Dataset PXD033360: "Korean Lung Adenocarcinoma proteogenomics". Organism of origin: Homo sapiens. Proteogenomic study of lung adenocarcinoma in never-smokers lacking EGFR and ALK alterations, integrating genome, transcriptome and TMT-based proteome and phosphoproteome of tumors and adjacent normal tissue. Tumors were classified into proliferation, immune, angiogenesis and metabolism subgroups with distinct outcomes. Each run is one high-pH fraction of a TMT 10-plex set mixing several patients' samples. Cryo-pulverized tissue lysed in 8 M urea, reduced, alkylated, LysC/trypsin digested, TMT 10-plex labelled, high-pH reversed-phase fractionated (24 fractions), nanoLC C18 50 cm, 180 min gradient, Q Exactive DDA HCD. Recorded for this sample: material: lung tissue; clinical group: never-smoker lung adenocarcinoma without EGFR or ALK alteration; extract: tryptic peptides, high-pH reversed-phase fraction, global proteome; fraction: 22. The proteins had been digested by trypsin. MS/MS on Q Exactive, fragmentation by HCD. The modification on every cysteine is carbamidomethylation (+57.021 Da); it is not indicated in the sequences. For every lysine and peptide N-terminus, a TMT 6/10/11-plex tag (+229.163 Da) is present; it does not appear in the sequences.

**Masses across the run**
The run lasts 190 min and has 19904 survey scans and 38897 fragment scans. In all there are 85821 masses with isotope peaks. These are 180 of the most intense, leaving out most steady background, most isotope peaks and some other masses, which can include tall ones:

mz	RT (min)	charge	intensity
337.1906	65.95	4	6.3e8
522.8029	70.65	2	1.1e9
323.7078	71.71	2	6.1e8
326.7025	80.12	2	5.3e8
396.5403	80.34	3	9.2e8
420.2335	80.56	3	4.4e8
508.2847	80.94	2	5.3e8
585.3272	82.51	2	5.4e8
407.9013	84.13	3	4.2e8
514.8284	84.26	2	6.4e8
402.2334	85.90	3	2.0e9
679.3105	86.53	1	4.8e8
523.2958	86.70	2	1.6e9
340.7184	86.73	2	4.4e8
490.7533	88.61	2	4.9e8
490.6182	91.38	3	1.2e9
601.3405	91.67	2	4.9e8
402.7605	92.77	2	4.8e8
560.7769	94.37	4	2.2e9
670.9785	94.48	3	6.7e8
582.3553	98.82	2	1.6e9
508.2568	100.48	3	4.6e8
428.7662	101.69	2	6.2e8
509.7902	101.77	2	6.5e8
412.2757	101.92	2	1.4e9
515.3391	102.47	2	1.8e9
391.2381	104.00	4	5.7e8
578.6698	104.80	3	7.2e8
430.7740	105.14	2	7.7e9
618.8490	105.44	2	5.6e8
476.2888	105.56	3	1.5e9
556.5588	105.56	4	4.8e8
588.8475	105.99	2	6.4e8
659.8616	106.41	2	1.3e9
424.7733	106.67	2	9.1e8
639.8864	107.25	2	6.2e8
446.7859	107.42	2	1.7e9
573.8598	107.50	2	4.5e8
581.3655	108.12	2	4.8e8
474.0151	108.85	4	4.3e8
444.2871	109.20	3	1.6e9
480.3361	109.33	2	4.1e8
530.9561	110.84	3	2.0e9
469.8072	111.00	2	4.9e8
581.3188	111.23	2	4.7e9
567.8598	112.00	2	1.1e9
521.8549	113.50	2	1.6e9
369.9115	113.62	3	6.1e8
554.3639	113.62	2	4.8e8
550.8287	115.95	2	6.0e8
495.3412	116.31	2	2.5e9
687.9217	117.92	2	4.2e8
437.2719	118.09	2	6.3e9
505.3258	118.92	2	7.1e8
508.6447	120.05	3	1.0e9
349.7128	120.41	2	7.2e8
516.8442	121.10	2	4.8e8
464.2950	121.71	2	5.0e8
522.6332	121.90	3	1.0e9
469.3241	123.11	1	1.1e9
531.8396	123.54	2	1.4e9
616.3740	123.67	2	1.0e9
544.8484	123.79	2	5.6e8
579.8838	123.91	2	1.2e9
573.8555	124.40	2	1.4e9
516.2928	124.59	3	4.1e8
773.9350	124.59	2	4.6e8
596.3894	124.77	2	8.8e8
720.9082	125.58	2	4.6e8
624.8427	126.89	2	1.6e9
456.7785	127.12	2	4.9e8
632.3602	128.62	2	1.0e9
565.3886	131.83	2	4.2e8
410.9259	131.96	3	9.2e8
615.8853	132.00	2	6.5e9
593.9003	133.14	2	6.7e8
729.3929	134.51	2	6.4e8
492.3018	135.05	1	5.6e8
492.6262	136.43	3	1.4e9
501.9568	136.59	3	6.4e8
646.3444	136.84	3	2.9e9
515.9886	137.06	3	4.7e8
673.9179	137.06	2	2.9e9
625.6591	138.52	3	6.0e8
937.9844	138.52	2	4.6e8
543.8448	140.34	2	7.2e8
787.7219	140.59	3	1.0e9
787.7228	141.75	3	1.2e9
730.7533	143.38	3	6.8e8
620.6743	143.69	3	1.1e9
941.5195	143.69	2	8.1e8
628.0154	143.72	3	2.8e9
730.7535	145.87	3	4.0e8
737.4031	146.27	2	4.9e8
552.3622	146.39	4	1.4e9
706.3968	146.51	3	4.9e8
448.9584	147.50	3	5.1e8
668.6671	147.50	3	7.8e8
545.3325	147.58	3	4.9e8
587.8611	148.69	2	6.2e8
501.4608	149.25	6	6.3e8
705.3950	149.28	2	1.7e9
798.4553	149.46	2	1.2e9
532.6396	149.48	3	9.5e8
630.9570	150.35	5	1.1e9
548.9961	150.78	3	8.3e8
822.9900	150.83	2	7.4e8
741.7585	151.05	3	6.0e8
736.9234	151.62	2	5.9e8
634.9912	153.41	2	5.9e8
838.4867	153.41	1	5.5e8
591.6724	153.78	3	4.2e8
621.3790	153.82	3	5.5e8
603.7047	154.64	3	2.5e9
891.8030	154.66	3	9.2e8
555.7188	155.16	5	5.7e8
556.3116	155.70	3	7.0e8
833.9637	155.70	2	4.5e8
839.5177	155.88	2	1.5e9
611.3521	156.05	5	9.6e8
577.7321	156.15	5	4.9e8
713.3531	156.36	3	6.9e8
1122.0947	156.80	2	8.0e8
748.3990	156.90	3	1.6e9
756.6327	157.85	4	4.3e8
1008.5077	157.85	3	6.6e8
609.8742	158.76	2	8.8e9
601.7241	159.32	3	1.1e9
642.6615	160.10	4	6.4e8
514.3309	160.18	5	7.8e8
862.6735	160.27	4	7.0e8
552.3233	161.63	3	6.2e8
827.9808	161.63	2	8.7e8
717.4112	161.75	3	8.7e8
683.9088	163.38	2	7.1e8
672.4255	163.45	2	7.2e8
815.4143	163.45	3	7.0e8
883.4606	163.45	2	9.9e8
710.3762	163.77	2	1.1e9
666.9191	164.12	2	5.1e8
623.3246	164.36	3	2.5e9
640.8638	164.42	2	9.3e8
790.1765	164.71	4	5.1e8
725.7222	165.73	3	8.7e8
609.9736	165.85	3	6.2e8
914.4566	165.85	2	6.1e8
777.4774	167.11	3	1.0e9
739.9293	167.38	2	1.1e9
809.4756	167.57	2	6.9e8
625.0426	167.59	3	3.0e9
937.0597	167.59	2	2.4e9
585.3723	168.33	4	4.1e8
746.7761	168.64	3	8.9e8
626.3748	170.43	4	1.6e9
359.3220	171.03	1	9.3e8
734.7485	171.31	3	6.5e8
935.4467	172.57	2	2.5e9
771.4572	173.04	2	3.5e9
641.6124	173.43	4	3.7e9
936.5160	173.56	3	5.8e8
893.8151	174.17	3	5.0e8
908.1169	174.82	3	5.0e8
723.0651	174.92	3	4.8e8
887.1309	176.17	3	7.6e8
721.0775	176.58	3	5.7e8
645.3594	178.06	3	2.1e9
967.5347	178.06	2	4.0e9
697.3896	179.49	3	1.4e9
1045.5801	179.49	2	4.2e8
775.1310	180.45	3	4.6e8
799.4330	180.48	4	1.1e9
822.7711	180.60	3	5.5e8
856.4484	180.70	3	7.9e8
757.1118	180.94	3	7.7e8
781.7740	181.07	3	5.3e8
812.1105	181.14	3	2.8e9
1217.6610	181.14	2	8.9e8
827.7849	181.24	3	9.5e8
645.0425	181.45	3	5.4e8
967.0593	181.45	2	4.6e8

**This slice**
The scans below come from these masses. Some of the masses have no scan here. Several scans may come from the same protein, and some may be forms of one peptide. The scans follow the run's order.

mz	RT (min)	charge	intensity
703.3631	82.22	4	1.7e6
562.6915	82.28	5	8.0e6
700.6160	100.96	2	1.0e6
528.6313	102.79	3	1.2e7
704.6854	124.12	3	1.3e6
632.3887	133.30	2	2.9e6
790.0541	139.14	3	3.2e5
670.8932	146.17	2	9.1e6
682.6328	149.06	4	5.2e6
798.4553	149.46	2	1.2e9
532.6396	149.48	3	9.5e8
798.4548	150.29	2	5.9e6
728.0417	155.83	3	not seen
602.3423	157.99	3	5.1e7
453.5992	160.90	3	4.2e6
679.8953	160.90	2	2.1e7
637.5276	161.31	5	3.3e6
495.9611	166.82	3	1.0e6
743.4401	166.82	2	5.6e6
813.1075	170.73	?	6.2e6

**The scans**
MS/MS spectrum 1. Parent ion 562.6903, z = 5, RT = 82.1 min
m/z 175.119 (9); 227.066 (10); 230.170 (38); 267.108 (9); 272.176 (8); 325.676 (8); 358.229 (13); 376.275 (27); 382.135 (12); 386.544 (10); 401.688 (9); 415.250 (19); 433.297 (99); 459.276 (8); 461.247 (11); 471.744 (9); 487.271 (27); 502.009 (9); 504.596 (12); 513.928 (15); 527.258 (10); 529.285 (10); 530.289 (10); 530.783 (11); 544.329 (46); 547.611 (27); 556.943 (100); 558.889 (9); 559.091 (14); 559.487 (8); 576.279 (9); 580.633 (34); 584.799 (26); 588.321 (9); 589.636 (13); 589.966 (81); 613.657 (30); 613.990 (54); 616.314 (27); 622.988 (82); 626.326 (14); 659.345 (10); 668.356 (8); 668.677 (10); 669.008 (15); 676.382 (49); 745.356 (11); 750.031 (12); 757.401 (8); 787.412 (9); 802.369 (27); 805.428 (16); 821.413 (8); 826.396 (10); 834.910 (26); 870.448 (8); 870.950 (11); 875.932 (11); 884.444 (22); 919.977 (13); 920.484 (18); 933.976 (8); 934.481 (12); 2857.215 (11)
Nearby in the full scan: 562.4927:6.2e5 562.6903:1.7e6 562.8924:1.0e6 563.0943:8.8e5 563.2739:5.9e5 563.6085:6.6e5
Interpreted peaks:
376.28	y1+ +K
433.30	y2+ +G
676.38	y4+ +DQ
805.43	y5+ +E
471.74	y6++ +H
358.23	b2+ +AG
487.27	b3+ +E
616.31	b4+ +E
745.36	b5+ +E
529.29	b7++ +RR
513.93	b11+++
834.91	b12++ +E
556.94	b12+++
884.44	b13++ +V
589.97	b13+++
933.98	b14++ +V
622.99	b14+++
668.68	b15+++ +H
750.03	b17+++ +ED
544.33	y3-NH3+
787.41	y5-H2O+
626.33	y9-H2O++
584.80	b8-NH3++
826.40	b12-NH3++
875.93	b13-NH3++
459.28	a3+
588.32	a4+
558.89	precursor-H2O^5
559.09	precursor-NH3^5
267.11	HE internal
382.14	HED internal
230.17	cleaved tag
669.01	b15+++ isotope
934.48	b14++ isotope
ID: AGEEERRQPQEEVVHEDQGK as its M+1 isotope (confidence 99%)

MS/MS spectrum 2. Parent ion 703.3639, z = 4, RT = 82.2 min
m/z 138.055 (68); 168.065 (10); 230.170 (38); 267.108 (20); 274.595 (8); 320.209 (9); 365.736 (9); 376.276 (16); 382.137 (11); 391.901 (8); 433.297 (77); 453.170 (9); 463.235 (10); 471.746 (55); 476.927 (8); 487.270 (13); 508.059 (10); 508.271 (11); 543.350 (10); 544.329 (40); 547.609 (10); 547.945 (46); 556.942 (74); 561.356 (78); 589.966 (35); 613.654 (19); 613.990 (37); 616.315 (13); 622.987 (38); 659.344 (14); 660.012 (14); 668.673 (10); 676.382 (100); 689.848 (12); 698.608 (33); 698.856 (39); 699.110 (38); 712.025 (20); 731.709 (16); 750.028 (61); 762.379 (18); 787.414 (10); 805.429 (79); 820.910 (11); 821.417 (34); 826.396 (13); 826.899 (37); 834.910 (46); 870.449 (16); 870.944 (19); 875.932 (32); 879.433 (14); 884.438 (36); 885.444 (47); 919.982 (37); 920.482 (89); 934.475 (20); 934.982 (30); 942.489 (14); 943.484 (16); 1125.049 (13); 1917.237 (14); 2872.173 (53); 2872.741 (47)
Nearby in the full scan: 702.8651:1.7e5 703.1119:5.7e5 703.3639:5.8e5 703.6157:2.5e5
Interpreted peaks:
376.28	y1+ +K
433.30	y2+ +G
561.36	y3+ +Q
676.38	y4+ +D
805.43	y5+ +E
942.49	y6+ +H
471.75	y6++
731.71	y16+++
487.27	b3+ +AGE
616.32	b4+ +E
834.91	b12++
556.94	b12+++
884.44	b13++ +V
589.97	b13+++
622.99	b14+++ +V
668.67	b15+++ +H
750.03	b17+++ +ED
544.33	y3-NH3+
787.41	y5-H2O+
463.24	y6-NH3++
826.40	b12-NH3++
875.93	b13-NH3++
698.61	precursor-NH3++++
267.11	HE internal
382.14	HED internal
230.17	cleaved tag
698.86	precursor-NH3++++ isotope
699.11	precursor-NH3++++ 2nd isotope
826.90	b12-NH3++ isotope
ID: AGEEERRQPQEEVVHEDQGK as its M+2 isotope (confidence 99%)

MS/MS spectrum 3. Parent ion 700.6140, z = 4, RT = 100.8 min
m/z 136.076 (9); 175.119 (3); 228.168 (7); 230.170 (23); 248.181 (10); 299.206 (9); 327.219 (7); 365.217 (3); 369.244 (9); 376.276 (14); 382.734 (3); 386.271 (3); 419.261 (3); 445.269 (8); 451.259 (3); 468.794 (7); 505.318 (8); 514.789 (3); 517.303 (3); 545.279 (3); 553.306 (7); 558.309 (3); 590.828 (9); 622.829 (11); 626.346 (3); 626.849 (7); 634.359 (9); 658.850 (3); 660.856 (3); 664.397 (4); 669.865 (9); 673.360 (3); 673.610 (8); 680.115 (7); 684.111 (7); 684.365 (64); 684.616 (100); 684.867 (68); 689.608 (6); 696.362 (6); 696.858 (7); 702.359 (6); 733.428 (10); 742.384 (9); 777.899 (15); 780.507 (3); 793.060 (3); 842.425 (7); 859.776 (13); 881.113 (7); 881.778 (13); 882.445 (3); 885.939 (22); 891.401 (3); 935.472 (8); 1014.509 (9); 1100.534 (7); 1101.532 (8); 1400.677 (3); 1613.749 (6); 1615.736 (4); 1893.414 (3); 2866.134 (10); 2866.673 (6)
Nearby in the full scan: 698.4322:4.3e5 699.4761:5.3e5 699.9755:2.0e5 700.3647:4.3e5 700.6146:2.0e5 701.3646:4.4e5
Interpreted peaks:
376.28	y1+ +K
505.32	y2+ +E
634.36	y3+ +E
733.43	y4+ +V
445.27	y5++ +R
553.31	y7++ +SE
742.38	y10++ +SYQ
777.90	y11++ +A
842.43	y12++ +E
885.94	y13++ +S
935.47	y14++ +V
386.27	b1+ +R
514.79	b7++
558.31	b8++ +S
622.83	b9++ +E
1101.53	y17-NH3++
664.40	b4-NH3+
684.37	precursor-CH4SO++++
136.08	immonium Y
230.17	cleaved tag
684.62	precursor-CH4SO++++ isotope
684.87	precursor-CH4SO++++ 2nd isotope
ID: RPPTM[Oxidation]TVSEASYQSERVEEK as its M+1 isotope (confidence 95%)

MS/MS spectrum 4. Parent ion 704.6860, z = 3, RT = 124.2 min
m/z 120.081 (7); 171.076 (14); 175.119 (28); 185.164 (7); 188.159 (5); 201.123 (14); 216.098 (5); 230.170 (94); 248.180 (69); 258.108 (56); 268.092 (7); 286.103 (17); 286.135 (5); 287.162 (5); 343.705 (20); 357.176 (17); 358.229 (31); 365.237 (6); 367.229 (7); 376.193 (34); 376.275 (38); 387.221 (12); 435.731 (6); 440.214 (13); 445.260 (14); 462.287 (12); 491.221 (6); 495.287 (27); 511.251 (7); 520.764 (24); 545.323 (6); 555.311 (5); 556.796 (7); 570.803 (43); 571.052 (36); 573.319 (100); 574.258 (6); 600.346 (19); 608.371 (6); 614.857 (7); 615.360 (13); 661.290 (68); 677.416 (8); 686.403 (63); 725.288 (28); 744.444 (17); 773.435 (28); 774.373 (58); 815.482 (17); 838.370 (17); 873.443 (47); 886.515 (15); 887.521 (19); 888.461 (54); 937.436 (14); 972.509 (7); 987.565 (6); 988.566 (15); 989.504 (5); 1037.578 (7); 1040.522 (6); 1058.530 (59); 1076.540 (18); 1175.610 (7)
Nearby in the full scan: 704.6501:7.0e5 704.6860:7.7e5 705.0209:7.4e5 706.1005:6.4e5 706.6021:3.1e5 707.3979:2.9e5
Interpreted peaks:
175.12	y1+ +R
376.19	y3+ +NS
491.22	y4+ +D
725.29	y6+ +SM[Oxidation]
838.37	y7+ +L
937.44	y8+ +V
358.23	b1+ +Q
445.26	b2+ +S
573.32	b3+ +Q
686.40	b4+ +I
773.44	b5+ +S
888.46	b6+ +D
989.50	b7+ +T
1076.54	b8+ +S
1175.61	b9+ +V
574.26	y5-CH4SO+
661.29	y6-CH4SO+
774.37	y7-CH4SO+
873.44	y8-CH4SO+
972.51	y9-CH4SO+
555.31	b3-H2O+
1058.53	b8-H2O+
545.32	a3+
387.22	TSVV internal
230.17	cleaved tag
ID: QSQISDTSVVLSM[Oxidation]DNSR (confidence 99%)

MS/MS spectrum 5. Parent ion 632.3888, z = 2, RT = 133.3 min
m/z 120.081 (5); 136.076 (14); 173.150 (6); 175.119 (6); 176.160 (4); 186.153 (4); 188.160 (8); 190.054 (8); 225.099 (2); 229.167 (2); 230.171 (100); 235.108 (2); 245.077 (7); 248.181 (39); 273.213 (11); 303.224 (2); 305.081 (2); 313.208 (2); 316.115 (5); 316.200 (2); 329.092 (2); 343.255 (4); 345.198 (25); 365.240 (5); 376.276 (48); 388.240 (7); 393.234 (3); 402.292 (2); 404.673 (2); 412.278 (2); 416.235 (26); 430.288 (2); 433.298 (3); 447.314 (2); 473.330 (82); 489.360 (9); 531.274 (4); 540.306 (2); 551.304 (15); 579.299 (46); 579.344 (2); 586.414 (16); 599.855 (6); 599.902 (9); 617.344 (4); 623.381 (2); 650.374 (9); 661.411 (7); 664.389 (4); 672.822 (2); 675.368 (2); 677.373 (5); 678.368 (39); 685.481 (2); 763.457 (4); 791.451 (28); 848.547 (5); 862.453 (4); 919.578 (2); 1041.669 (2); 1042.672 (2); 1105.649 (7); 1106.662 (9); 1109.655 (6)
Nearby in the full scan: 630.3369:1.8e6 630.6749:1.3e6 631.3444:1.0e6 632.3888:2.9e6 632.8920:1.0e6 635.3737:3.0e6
Interpreted peaks:
376.28	y1+ +K
473.33	y2+ +P
586.41	y3+ +L
685.48	y4+ +V
848.55	y5+ +Y
919.58	y6+ +A
345.20	b1+ +D
416.24	b2+ +A
579.30	b3+ +Y
678.37	b4+ +V
791.45	b5+ +L
388.24	a2+
551.30	a3+
650.37	a4+
763.46	a5+
623.38	precursor-H2O++
235.11	AY internal
136.08	immonium Y
230.17	cleaved tag
ID: DAYVLPK (confidence 99%)

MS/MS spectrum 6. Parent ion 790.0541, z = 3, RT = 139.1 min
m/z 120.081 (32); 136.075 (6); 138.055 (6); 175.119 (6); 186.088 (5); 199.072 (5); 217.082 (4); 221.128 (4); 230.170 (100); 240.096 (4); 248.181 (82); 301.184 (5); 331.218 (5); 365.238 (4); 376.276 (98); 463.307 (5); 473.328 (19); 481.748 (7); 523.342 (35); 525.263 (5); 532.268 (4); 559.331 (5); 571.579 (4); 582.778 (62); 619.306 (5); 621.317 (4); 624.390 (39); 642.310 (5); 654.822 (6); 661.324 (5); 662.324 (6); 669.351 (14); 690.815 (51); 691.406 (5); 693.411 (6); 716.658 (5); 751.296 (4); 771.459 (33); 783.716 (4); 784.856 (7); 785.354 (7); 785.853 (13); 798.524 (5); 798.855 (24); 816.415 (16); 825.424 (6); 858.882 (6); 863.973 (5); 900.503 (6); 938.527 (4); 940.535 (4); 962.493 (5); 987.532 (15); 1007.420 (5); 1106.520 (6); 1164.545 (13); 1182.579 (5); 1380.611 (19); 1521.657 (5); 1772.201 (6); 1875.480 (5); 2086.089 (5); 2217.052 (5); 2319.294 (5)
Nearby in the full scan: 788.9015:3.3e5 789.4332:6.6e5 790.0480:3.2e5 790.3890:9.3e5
Interpreted peaks:
376.28	y1+ +K
523.34	y2+ +F
624.39	y3+ +T
771.46	y4+ +F
900.50	y5+ +E
987.53	y6+ +S
962.49	b7+
481.75	b7++
525.26	b8++ +S
1164.55	b9+ +D
582.78	b9++
1380.61	b11+ +TD
690.82	b11++
798.86	b13++ +SE
669.35	b5-NH3+
816.42	b6-NH3+
783.72	precursor-H2O+++
199.07	ES-H2O internal
217.08	ES internal
120.08	immonium F
230.17	cleaved tag
ID: GGREGFESDTDSEFTFK as its M+1 isotope (confidence 99%)

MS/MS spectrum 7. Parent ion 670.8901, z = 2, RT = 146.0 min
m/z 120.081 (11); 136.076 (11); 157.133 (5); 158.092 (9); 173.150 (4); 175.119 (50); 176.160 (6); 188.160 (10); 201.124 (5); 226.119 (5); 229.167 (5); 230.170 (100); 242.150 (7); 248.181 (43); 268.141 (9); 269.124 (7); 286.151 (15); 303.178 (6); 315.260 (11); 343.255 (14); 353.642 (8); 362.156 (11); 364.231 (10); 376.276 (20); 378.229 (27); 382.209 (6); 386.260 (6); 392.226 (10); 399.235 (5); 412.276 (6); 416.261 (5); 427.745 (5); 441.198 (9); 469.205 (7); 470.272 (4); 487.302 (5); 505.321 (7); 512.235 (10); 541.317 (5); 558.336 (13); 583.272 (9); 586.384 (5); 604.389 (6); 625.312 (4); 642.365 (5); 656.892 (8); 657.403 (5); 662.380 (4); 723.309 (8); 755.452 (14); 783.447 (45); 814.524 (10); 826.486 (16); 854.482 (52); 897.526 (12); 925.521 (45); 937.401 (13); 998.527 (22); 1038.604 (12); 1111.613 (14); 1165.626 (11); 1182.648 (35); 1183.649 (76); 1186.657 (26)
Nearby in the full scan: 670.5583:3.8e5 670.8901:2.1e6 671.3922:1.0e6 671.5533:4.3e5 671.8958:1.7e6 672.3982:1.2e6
Interpreted peaks:
175.12	y1+ +R
303.18	y2+ +Q
416.26	y3+ +L
487.30	y4+ +A
558.34	y5+ +A
998.53	y9+
343.26	b1+ +L
412.28	b2+ +S[Dehydrated]
541.32	b3+ +E
783.45	b5+ +LE
854.48	b6+ +A
925.52	b7+ +A
1038.60	b8+ +L
158.09	y1-NH3+
286.15	y2-NH3+
399.24	y3-NH3+
470.27	y4-NH3+
392.23	y7-NH3++
315.26	a1+
755.45	a5+
826.49	a6+
897.53	a7+
662.38	precursor-NH3++
441.20	S[Dehydrated]ELE internal
230.17	cleaved tag
ID: LS[Dehydrated]ELEAALQR (confidence 80%) / LSE[Dehydrated]LEAALQR (confidence 10%)
The site of the modification is ambiguous.

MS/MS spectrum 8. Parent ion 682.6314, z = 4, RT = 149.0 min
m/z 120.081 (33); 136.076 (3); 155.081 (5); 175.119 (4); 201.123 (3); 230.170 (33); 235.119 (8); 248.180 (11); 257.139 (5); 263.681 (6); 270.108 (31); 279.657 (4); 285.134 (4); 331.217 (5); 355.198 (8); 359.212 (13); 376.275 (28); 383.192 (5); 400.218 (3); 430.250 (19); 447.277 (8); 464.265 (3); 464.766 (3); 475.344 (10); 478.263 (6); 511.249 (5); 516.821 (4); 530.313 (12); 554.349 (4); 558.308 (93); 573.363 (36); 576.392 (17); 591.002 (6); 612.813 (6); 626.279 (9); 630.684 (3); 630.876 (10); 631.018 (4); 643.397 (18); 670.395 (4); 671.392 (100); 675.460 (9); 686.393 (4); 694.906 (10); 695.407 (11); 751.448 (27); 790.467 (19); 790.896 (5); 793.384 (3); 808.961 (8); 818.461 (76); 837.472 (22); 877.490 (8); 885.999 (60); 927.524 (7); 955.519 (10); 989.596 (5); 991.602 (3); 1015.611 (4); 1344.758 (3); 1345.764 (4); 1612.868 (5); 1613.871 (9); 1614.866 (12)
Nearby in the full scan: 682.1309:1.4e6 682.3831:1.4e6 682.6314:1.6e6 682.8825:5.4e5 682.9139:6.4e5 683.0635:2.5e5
Interpreted peaks:
376.28	y1+ +K
475.34	y2+ +V
576.39	y3+ +T
675.46	y4+ +V
516.82	y7++ +SNR
573.36	y8++ +L
630.88	y9++ +D
694.91	y10++ +Q
751.45	y11++ +L
808.96	y12++ +D
837.47	y13++ +G
886.00	y14++ +P
591.00	y14+++
359.21	b1+ +E
430.25	b2+ +A
558.31	b3+ +Q
671.39	b4+ +L
818.46	b5+ +F
955.52	b6+ +H
478.26	b6++
612.81	b9++ +PGD
790.90	b12++ +LQD
1015.61	y7-NH3+
686.39	y10-NH3++
877.49	y14-NH3++
331.22	a1+
530.31	a3+
643.40	a4+
790.47	a5+
927.52	a6+
155.08	PG internal
201.12	LS internal
235.12	HP internal
257.14	FH-CO internal
270.11	PGD internal
285.13	FH internal
383.19	PGDL internal
511.25	PGDLQ internal
626.28	PGDLQD internal
120.08	immonium F
230.17	cleaved tag
695.41	y10++ isotope
ID: EAQLFHPGDLQDLSNRVTVK as its M+2 isotope (confidence 99%)

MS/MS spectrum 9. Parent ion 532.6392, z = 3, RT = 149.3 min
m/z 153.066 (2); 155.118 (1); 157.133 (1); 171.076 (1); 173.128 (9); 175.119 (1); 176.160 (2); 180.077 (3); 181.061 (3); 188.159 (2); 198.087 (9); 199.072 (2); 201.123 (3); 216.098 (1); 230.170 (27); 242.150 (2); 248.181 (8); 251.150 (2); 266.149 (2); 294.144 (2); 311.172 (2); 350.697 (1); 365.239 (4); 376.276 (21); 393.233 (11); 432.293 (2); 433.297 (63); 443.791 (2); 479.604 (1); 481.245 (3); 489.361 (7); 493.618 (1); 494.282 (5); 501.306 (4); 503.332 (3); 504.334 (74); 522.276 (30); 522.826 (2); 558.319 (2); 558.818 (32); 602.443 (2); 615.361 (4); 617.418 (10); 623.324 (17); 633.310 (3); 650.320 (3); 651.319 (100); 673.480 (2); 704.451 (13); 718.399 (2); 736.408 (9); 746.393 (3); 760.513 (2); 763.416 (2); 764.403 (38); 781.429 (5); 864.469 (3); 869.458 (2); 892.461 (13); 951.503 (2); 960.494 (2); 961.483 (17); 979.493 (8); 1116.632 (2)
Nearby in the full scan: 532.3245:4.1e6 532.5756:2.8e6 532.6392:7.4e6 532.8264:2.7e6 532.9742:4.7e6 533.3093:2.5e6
Interpreted peaks:
376.28	y1+ +K
433.30	y2+ +G
504.33	y3+ +A
617.42	y4+ +L
704.45	y5+ +S
393.23	b1+ +Y
522.28	b2+ +E
651.32	b3+ +E
764.40	b4+ +L
892.46	b5+ +Q
979.49	b6+ +S
633.31	b3-H2O+
746.39	b4-H2O+
961.48	b6-H2O+
365.24	a1+
494.28	a2+
623.32	a3+
736.41	a4+
864.47	a5+
951.50	a6+
173.13	SL-CO internal
198.09	QS-H2O internal
201.12	SL internal
216.10	QS internal
242.15	LQ internal
230.17	cleaved tag
ID: YEELQSLAGK (confidence 99%)

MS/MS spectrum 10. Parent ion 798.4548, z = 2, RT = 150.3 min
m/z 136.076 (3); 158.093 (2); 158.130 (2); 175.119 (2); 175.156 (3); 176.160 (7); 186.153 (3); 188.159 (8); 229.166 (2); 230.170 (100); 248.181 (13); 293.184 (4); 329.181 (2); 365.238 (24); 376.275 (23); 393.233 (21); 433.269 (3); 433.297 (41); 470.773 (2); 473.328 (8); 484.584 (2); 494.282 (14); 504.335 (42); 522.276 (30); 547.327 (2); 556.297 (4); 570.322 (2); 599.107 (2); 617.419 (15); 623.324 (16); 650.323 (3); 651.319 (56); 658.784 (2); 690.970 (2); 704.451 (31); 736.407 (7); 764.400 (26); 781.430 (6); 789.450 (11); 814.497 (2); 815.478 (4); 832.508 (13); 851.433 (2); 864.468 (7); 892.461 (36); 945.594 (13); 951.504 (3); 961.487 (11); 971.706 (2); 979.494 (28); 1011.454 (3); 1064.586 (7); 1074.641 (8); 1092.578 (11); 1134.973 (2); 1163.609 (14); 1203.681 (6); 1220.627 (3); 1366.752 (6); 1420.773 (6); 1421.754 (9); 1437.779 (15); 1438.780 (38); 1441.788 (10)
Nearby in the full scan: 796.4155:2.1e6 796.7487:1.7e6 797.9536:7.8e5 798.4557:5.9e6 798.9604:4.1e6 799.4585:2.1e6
Same neutral mass as scan 9, at another charge. Shared peaks include scan 9's b4+, b5+, b6+, y1+, y2+, y3+, y4+ and y5+.
Interpreted peaks:
376.28	y1+ +K
433.30	y2+ +G
504.34	y3+ +A
617.42	y4+ +L
704.45	y5+ +S
832.51	y6+ +Q
945.59	y7+ +L
1074.64	y8+ +E
1203.68	y9+ +E
393.23	b1+ +Y
522.28	b2+ +E
651.32	b3+ +E
764.40	b4+ +L
892.46	b5+ +Q
979.49	b6+ +S
1092.58	b7+ +L
1163.61	b8+ +A
1220.63	b9+ +G
814.50	y6-H2O+
815.48	y6-NH3+
961.49	b6-H2O+
365.24	a1+
494.28	a2+
623.32	a3+
736.41	a4+
864.47	a5+
951.50	a6+
1064.59	a7+
789.45	precursor-H2O++
329.18	LQS internal
136.08	immonium Y
230.17	cleaved tag
ID: YEELQSLAGK (confidence 99%)

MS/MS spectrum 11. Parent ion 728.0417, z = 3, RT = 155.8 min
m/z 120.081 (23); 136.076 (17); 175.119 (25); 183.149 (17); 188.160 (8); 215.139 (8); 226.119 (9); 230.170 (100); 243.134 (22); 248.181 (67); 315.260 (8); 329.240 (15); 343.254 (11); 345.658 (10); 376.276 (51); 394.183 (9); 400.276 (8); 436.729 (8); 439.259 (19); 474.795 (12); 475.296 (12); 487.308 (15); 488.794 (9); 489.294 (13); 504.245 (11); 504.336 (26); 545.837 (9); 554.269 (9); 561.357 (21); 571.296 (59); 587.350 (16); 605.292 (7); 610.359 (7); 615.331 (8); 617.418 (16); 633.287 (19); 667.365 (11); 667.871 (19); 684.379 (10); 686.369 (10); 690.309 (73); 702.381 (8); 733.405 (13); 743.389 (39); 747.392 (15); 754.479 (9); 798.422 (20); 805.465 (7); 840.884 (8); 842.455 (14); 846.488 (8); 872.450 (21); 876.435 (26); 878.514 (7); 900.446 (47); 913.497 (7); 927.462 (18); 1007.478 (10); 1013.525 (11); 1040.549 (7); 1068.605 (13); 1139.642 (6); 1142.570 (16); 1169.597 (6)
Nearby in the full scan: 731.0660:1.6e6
Interpreted peaks:
175.12	y1+ +R
571.30	y5+
684.38	y6+ +L
798.42	y7+ +N
927.46	y8+ +E
1040.55	y9+ +L
1169.60	y10+ +E
504.25	b2+ +CN
633.29	b3+ +E
690.31	b4+ +G
900.45	b6+ +PI
1013.53	b7+ +L
1142.57	b8+ +E
554.27	y5-NH3+
605.29	a3+
872.45	a6+
230.17	cleaved tag
ID: CNEGPILELENLPQNGR (confidence 99%)

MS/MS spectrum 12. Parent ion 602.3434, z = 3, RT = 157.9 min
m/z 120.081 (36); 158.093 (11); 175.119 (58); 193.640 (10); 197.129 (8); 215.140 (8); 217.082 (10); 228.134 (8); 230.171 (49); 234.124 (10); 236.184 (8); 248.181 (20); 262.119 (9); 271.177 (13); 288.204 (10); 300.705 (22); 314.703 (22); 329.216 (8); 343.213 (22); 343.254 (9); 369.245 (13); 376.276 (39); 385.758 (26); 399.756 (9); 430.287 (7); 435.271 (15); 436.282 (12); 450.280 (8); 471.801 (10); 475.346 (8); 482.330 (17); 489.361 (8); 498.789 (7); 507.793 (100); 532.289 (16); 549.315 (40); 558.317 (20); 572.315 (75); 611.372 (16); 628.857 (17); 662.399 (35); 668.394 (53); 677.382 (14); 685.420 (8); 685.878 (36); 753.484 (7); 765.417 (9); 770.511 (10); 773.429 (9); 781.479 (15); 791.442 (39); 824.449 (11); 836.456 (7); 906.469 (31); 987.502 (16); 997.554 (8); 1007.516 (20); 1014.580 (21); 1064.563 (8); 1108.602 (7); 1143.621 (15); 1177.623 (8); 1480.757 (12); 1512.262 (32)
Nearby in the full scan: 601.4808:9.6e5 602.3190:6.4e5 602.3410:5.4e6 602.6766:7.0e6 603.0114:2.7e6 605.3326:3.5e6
Interpreted peaks:
175.12	y1+ +R
288.20	y2+ +L
435.27	y3+ +F
549.32	y4+ +N
662.40	y5+ +I
791.44	y6+ +E
906.47	y7+ +D
1007.52	y8+ +T
1177.62	y10+ +GL
193.64	b1++ +R
314.70	b3++ +LE
685.42	b4+ +G
343.21	b4++
399.76	b5++ +L
450.28	b6++ +T
1014.58	b7+ +D
507.79	b7++
1143.62	b8+ +E
572.32	b8++
628.86	b9++ +I
685.88	b10++ +N
158.09	y1-NH3+
271.18	y2-NH3+
532.29	y4-NH3+
773.43	y6-H2O+
482.33	b2-NH3+
611.37	b3-NH3+
668.39	b4-NH3+
781.48	b5-NH3+
997.55	b7-NH3+
498.79	b7-H2O++
197.13	LT-H2O internal
215.14	LT internal
217.08	TD internal
228.13	IN internal
234.12	NF-CO internal
262.12	NF internal
120.08	immonium F
230.17	cleaved tag
ID: RLEGLTDEINFLR (confidence 99%)

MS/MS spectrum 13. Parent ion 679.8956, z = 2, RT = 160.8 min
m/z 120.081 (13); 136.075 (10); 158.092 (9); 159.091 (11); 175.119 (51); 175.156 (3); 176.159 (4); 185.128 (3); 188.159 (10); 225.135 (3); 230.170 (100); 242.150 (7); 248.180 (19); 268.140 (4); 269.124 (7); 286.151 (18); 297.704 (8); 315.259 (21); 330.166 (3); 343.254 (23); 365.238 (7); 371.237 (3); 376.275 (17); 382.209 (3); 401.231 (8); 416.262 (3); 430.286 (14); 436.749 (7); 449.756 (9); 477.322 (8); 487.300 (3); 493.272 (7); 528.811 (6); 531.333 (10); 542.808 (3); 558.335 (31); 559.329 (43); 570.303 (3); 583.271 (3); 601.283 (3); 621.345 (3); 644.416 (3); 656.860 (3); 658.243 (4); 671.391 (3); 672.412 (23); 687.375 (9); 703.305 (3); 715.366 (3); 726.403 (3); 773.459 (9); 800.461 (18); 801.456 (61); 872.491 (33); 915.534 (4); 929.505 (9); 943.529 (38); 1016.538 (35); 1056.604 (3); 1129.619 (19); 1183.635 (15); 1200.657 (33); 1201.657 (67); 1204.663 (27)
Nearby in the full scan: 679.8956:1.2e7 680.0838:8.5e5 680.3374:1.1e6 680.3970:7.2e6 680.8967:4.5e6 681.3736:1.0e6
Interpreted peaks:
175.12	y1+ +R
416.26	y3+ +LQ
487.30	y4+ +A
558.34	y5+ +A
687.38	y6+ +E
800.46	y7+ +L
929.51	y8+ +E
1016.54	y9+ +S
343.25	b1+ +L
430.29	b2+ +S
559.33	b3+ +E
672.41	b4+ +L
801.46	b5+ +E
872.49	b6+ +A
943.53	b7+ +A
1056.60	b8+ +L
158.09	y1-NH3+
286.15	y2-NH3+
315.26	a1+
531.33	a3+
644.42	a4+
773.46	a5+
915.53	a7+
185.13	AL internal
242.15	LQ internal
330.17	SEL internal
230.17	cleaved tag
ID: LSELEAALQR (confidence 99%)

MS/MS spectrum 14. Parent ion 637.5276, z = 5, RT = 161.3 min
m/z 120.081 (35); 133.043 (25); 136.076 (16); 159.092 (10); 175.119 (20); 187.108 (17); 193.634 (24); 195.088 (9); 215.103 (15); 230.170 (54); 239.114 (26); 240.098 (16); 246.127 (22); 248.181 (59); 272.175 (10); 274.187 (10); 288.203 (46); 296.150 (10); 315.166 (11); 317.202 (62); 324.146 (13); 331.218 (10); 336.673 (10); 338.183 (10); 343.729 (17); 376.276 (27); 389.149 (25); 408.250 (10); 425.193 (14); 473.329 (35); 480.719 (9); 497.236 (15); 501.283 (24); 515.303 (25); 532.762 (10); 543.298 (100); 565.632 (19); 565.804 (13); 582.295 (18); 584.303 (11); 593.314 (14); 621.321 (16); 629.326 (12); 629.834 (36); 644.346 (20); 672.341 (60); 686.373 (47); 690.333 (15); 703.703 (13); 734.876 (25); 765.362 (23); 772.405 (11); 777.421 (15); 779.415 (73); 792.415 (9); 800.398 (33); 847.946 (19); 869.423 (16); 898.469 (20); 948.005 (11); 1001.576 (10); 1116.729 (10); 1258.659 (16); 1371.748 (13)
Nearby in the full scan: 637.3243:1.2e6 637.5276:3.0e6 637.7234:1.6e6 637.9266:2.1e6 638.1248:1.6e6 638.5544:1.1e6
Interpreted peaks:
376.28	y1+ +K
473.33	y2+ +P
343.73	y4++ +GR
408.25	y5++ +E
501.28	y7++ +GE
565.80	y8++ +E
1258.66	y9+ +Q
629.83	y9++
1371.75	y10+ +I
686.37	y10++
779.42	y11++ +W
847.95	y12++ +H
565.63	y12+++
898.47	y13++ +T
948.01	y14++ +V
703.70	y16+++ +DV
317.20	b1+ +S
543.30	b3+ +PE
672.34	b4+ +E
800.40	b5+ +Q
621.32	y9-NH3++
515.30	a3+
644.35	a4+
772.41	a5+
187.11	DV-CO internal
215.10	DV internal
239.11	TH internal
296.15	HW-CO internal
324.15	HW internal
338.18	VTH internal
389.15	CLD internal
425.19	THW internal
133.04	immonium C(cam)
159.09	immonium W
230.17	cleaved tag
ID: SPEEQCLDVVTHWIQEGEEGRPK as its M+2 isotope (confidence 99%)

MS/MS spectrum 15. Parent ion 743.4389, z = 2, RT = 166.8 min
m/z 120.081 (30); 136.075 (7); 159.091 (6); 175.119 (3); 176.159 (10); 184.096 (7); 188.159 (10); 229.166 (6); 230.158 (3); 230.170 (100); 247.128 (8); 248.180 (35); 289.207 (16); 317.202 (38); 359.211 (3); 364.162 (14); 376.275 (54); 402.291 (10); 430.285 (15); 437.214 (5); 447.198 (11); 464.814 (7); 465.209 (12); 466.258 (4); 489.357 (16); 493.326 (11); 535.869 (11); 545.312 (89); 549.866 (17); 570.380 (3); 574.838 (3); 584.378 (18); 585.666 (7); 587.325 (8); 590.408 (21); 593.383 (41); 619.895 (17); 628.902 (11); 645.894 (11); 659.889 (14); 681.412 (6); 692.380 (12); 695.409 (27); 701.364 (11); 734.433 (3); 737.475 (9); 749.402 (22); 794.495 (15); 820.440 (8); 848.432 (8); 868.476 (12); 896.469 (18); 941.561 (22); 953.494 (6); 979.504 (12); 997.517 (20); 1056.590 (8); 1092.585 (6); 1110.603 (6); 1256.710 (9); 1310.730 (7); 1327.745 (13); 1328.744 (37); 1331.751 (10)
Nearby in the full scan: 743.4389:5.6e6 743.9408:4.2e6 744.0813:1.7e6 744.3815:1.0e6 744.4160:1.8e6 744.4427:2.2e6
Interpreted peaks:
376.28	y1+ +K
489.36	y2+ +I
590.41	y3+ +T
737.48	y4+ +F
794.50	y5+ +G
941.56	y6+ +F
1056.59	y7+ +D
317.20	b1+ +S
430.29	b2+ +L
545.31	b3+ +D
692.38	b4+ +F
749.40	b5+ +G
896.47	b6+ +F
997.52	b7+ +T
1110.60	b8+ +I
979.50	b7-H2O+
1092.59	b8-H2O+
289.21	a1+
402.29	a2+
868.48	a6+
734.43	precursor-H2O++
120.08	immonium F
230.17	cleaved tag
ID: SLDFGFTIK (confidence 99%)

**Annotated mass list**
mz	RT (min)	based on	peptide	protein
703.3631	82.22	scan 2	AGEEERRQPQEEVVHEDQGK as its M+2 isotope	LMO7
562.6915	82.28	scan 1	AGEEERRQPQEEVVHEDQGK as its M+1 isotope	LMO7
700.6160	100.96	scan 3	RPPTM[Oxidation]TVSEASYQSERVEEK as its M+1 isotope	LMO7
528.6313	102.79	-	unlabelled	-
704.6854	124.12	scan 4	QSQISDTSVVLSM[Oxidation]DNSR	KRT8 (or a close relative)
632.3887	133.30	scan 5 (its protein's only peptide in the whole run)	DAYVLPK	RPS26P11 (or a close relative) (rests on one peptide)
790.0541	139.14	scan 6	GGREGFESDTDSEFTFK as its M+1 isotope	LMO7
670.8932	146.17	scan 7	LS[Dehydrated]ELEAALQR (site uncertain)	KRT8 (or a close relative)
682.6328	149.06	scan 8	EAQLFHPGDLQDLSNRVTVK as its M+2 isotope	LMO7
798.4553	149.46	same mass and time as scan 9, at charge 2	YEELQSLAGK	KRT8 (or a close relative)
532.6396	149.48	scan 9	YEELQSLAGK	KRT8 (or a close relative)
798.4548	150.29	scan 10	YEELQSLAGK	KRT8 (or a close relative)
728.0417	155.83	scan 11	CNEGPILELENLPQNGR	PLAUR
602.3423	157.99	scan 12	RLEGLTDEINFLR	KRT8 (or a close relative)
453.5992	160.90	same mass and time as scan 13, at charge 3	LSELEAALQR	KRT8 (or a close relative)
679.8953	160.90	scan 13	LSELEAALQR	KRT8 (or a close relative)
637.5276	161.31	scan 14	SPEEQCLDVVTHWIQEGEEGRPK as its M+2 isotope	PLAUR
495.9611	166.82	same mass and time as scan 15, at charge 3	SLDFGFTIK	LMO7
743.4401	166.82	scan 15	SLDFGFTIK	LMO7
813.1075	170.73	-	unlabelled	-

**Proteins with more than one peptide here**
- Scans 1, 2, 3, 6, 8 and 15: 5 peptides of LIM domain only protein 7 (LMO7, Q8WWI1). These scans cover residues 139-158, 269-285, 815-834, 1052-1060 and 1317-1336 of its 1683 residues.
- Scans 4, 7, 9, 10, 12 and 13: 4 peptides of Keratin, type II cytoskeletal 8 (KRT8, P05787). These scans cover residues 213-225, 236-252, 286-295 and 353-362 of its 483 residues. 1 of the peptides could also come from a close relative.
- Scans 11 and 14: 2 peptides of Urokinase plasminogen activator surface receptor (PLAUR, Q03405). These scans cover residues 139-161 and 198-214 of its 335 residues.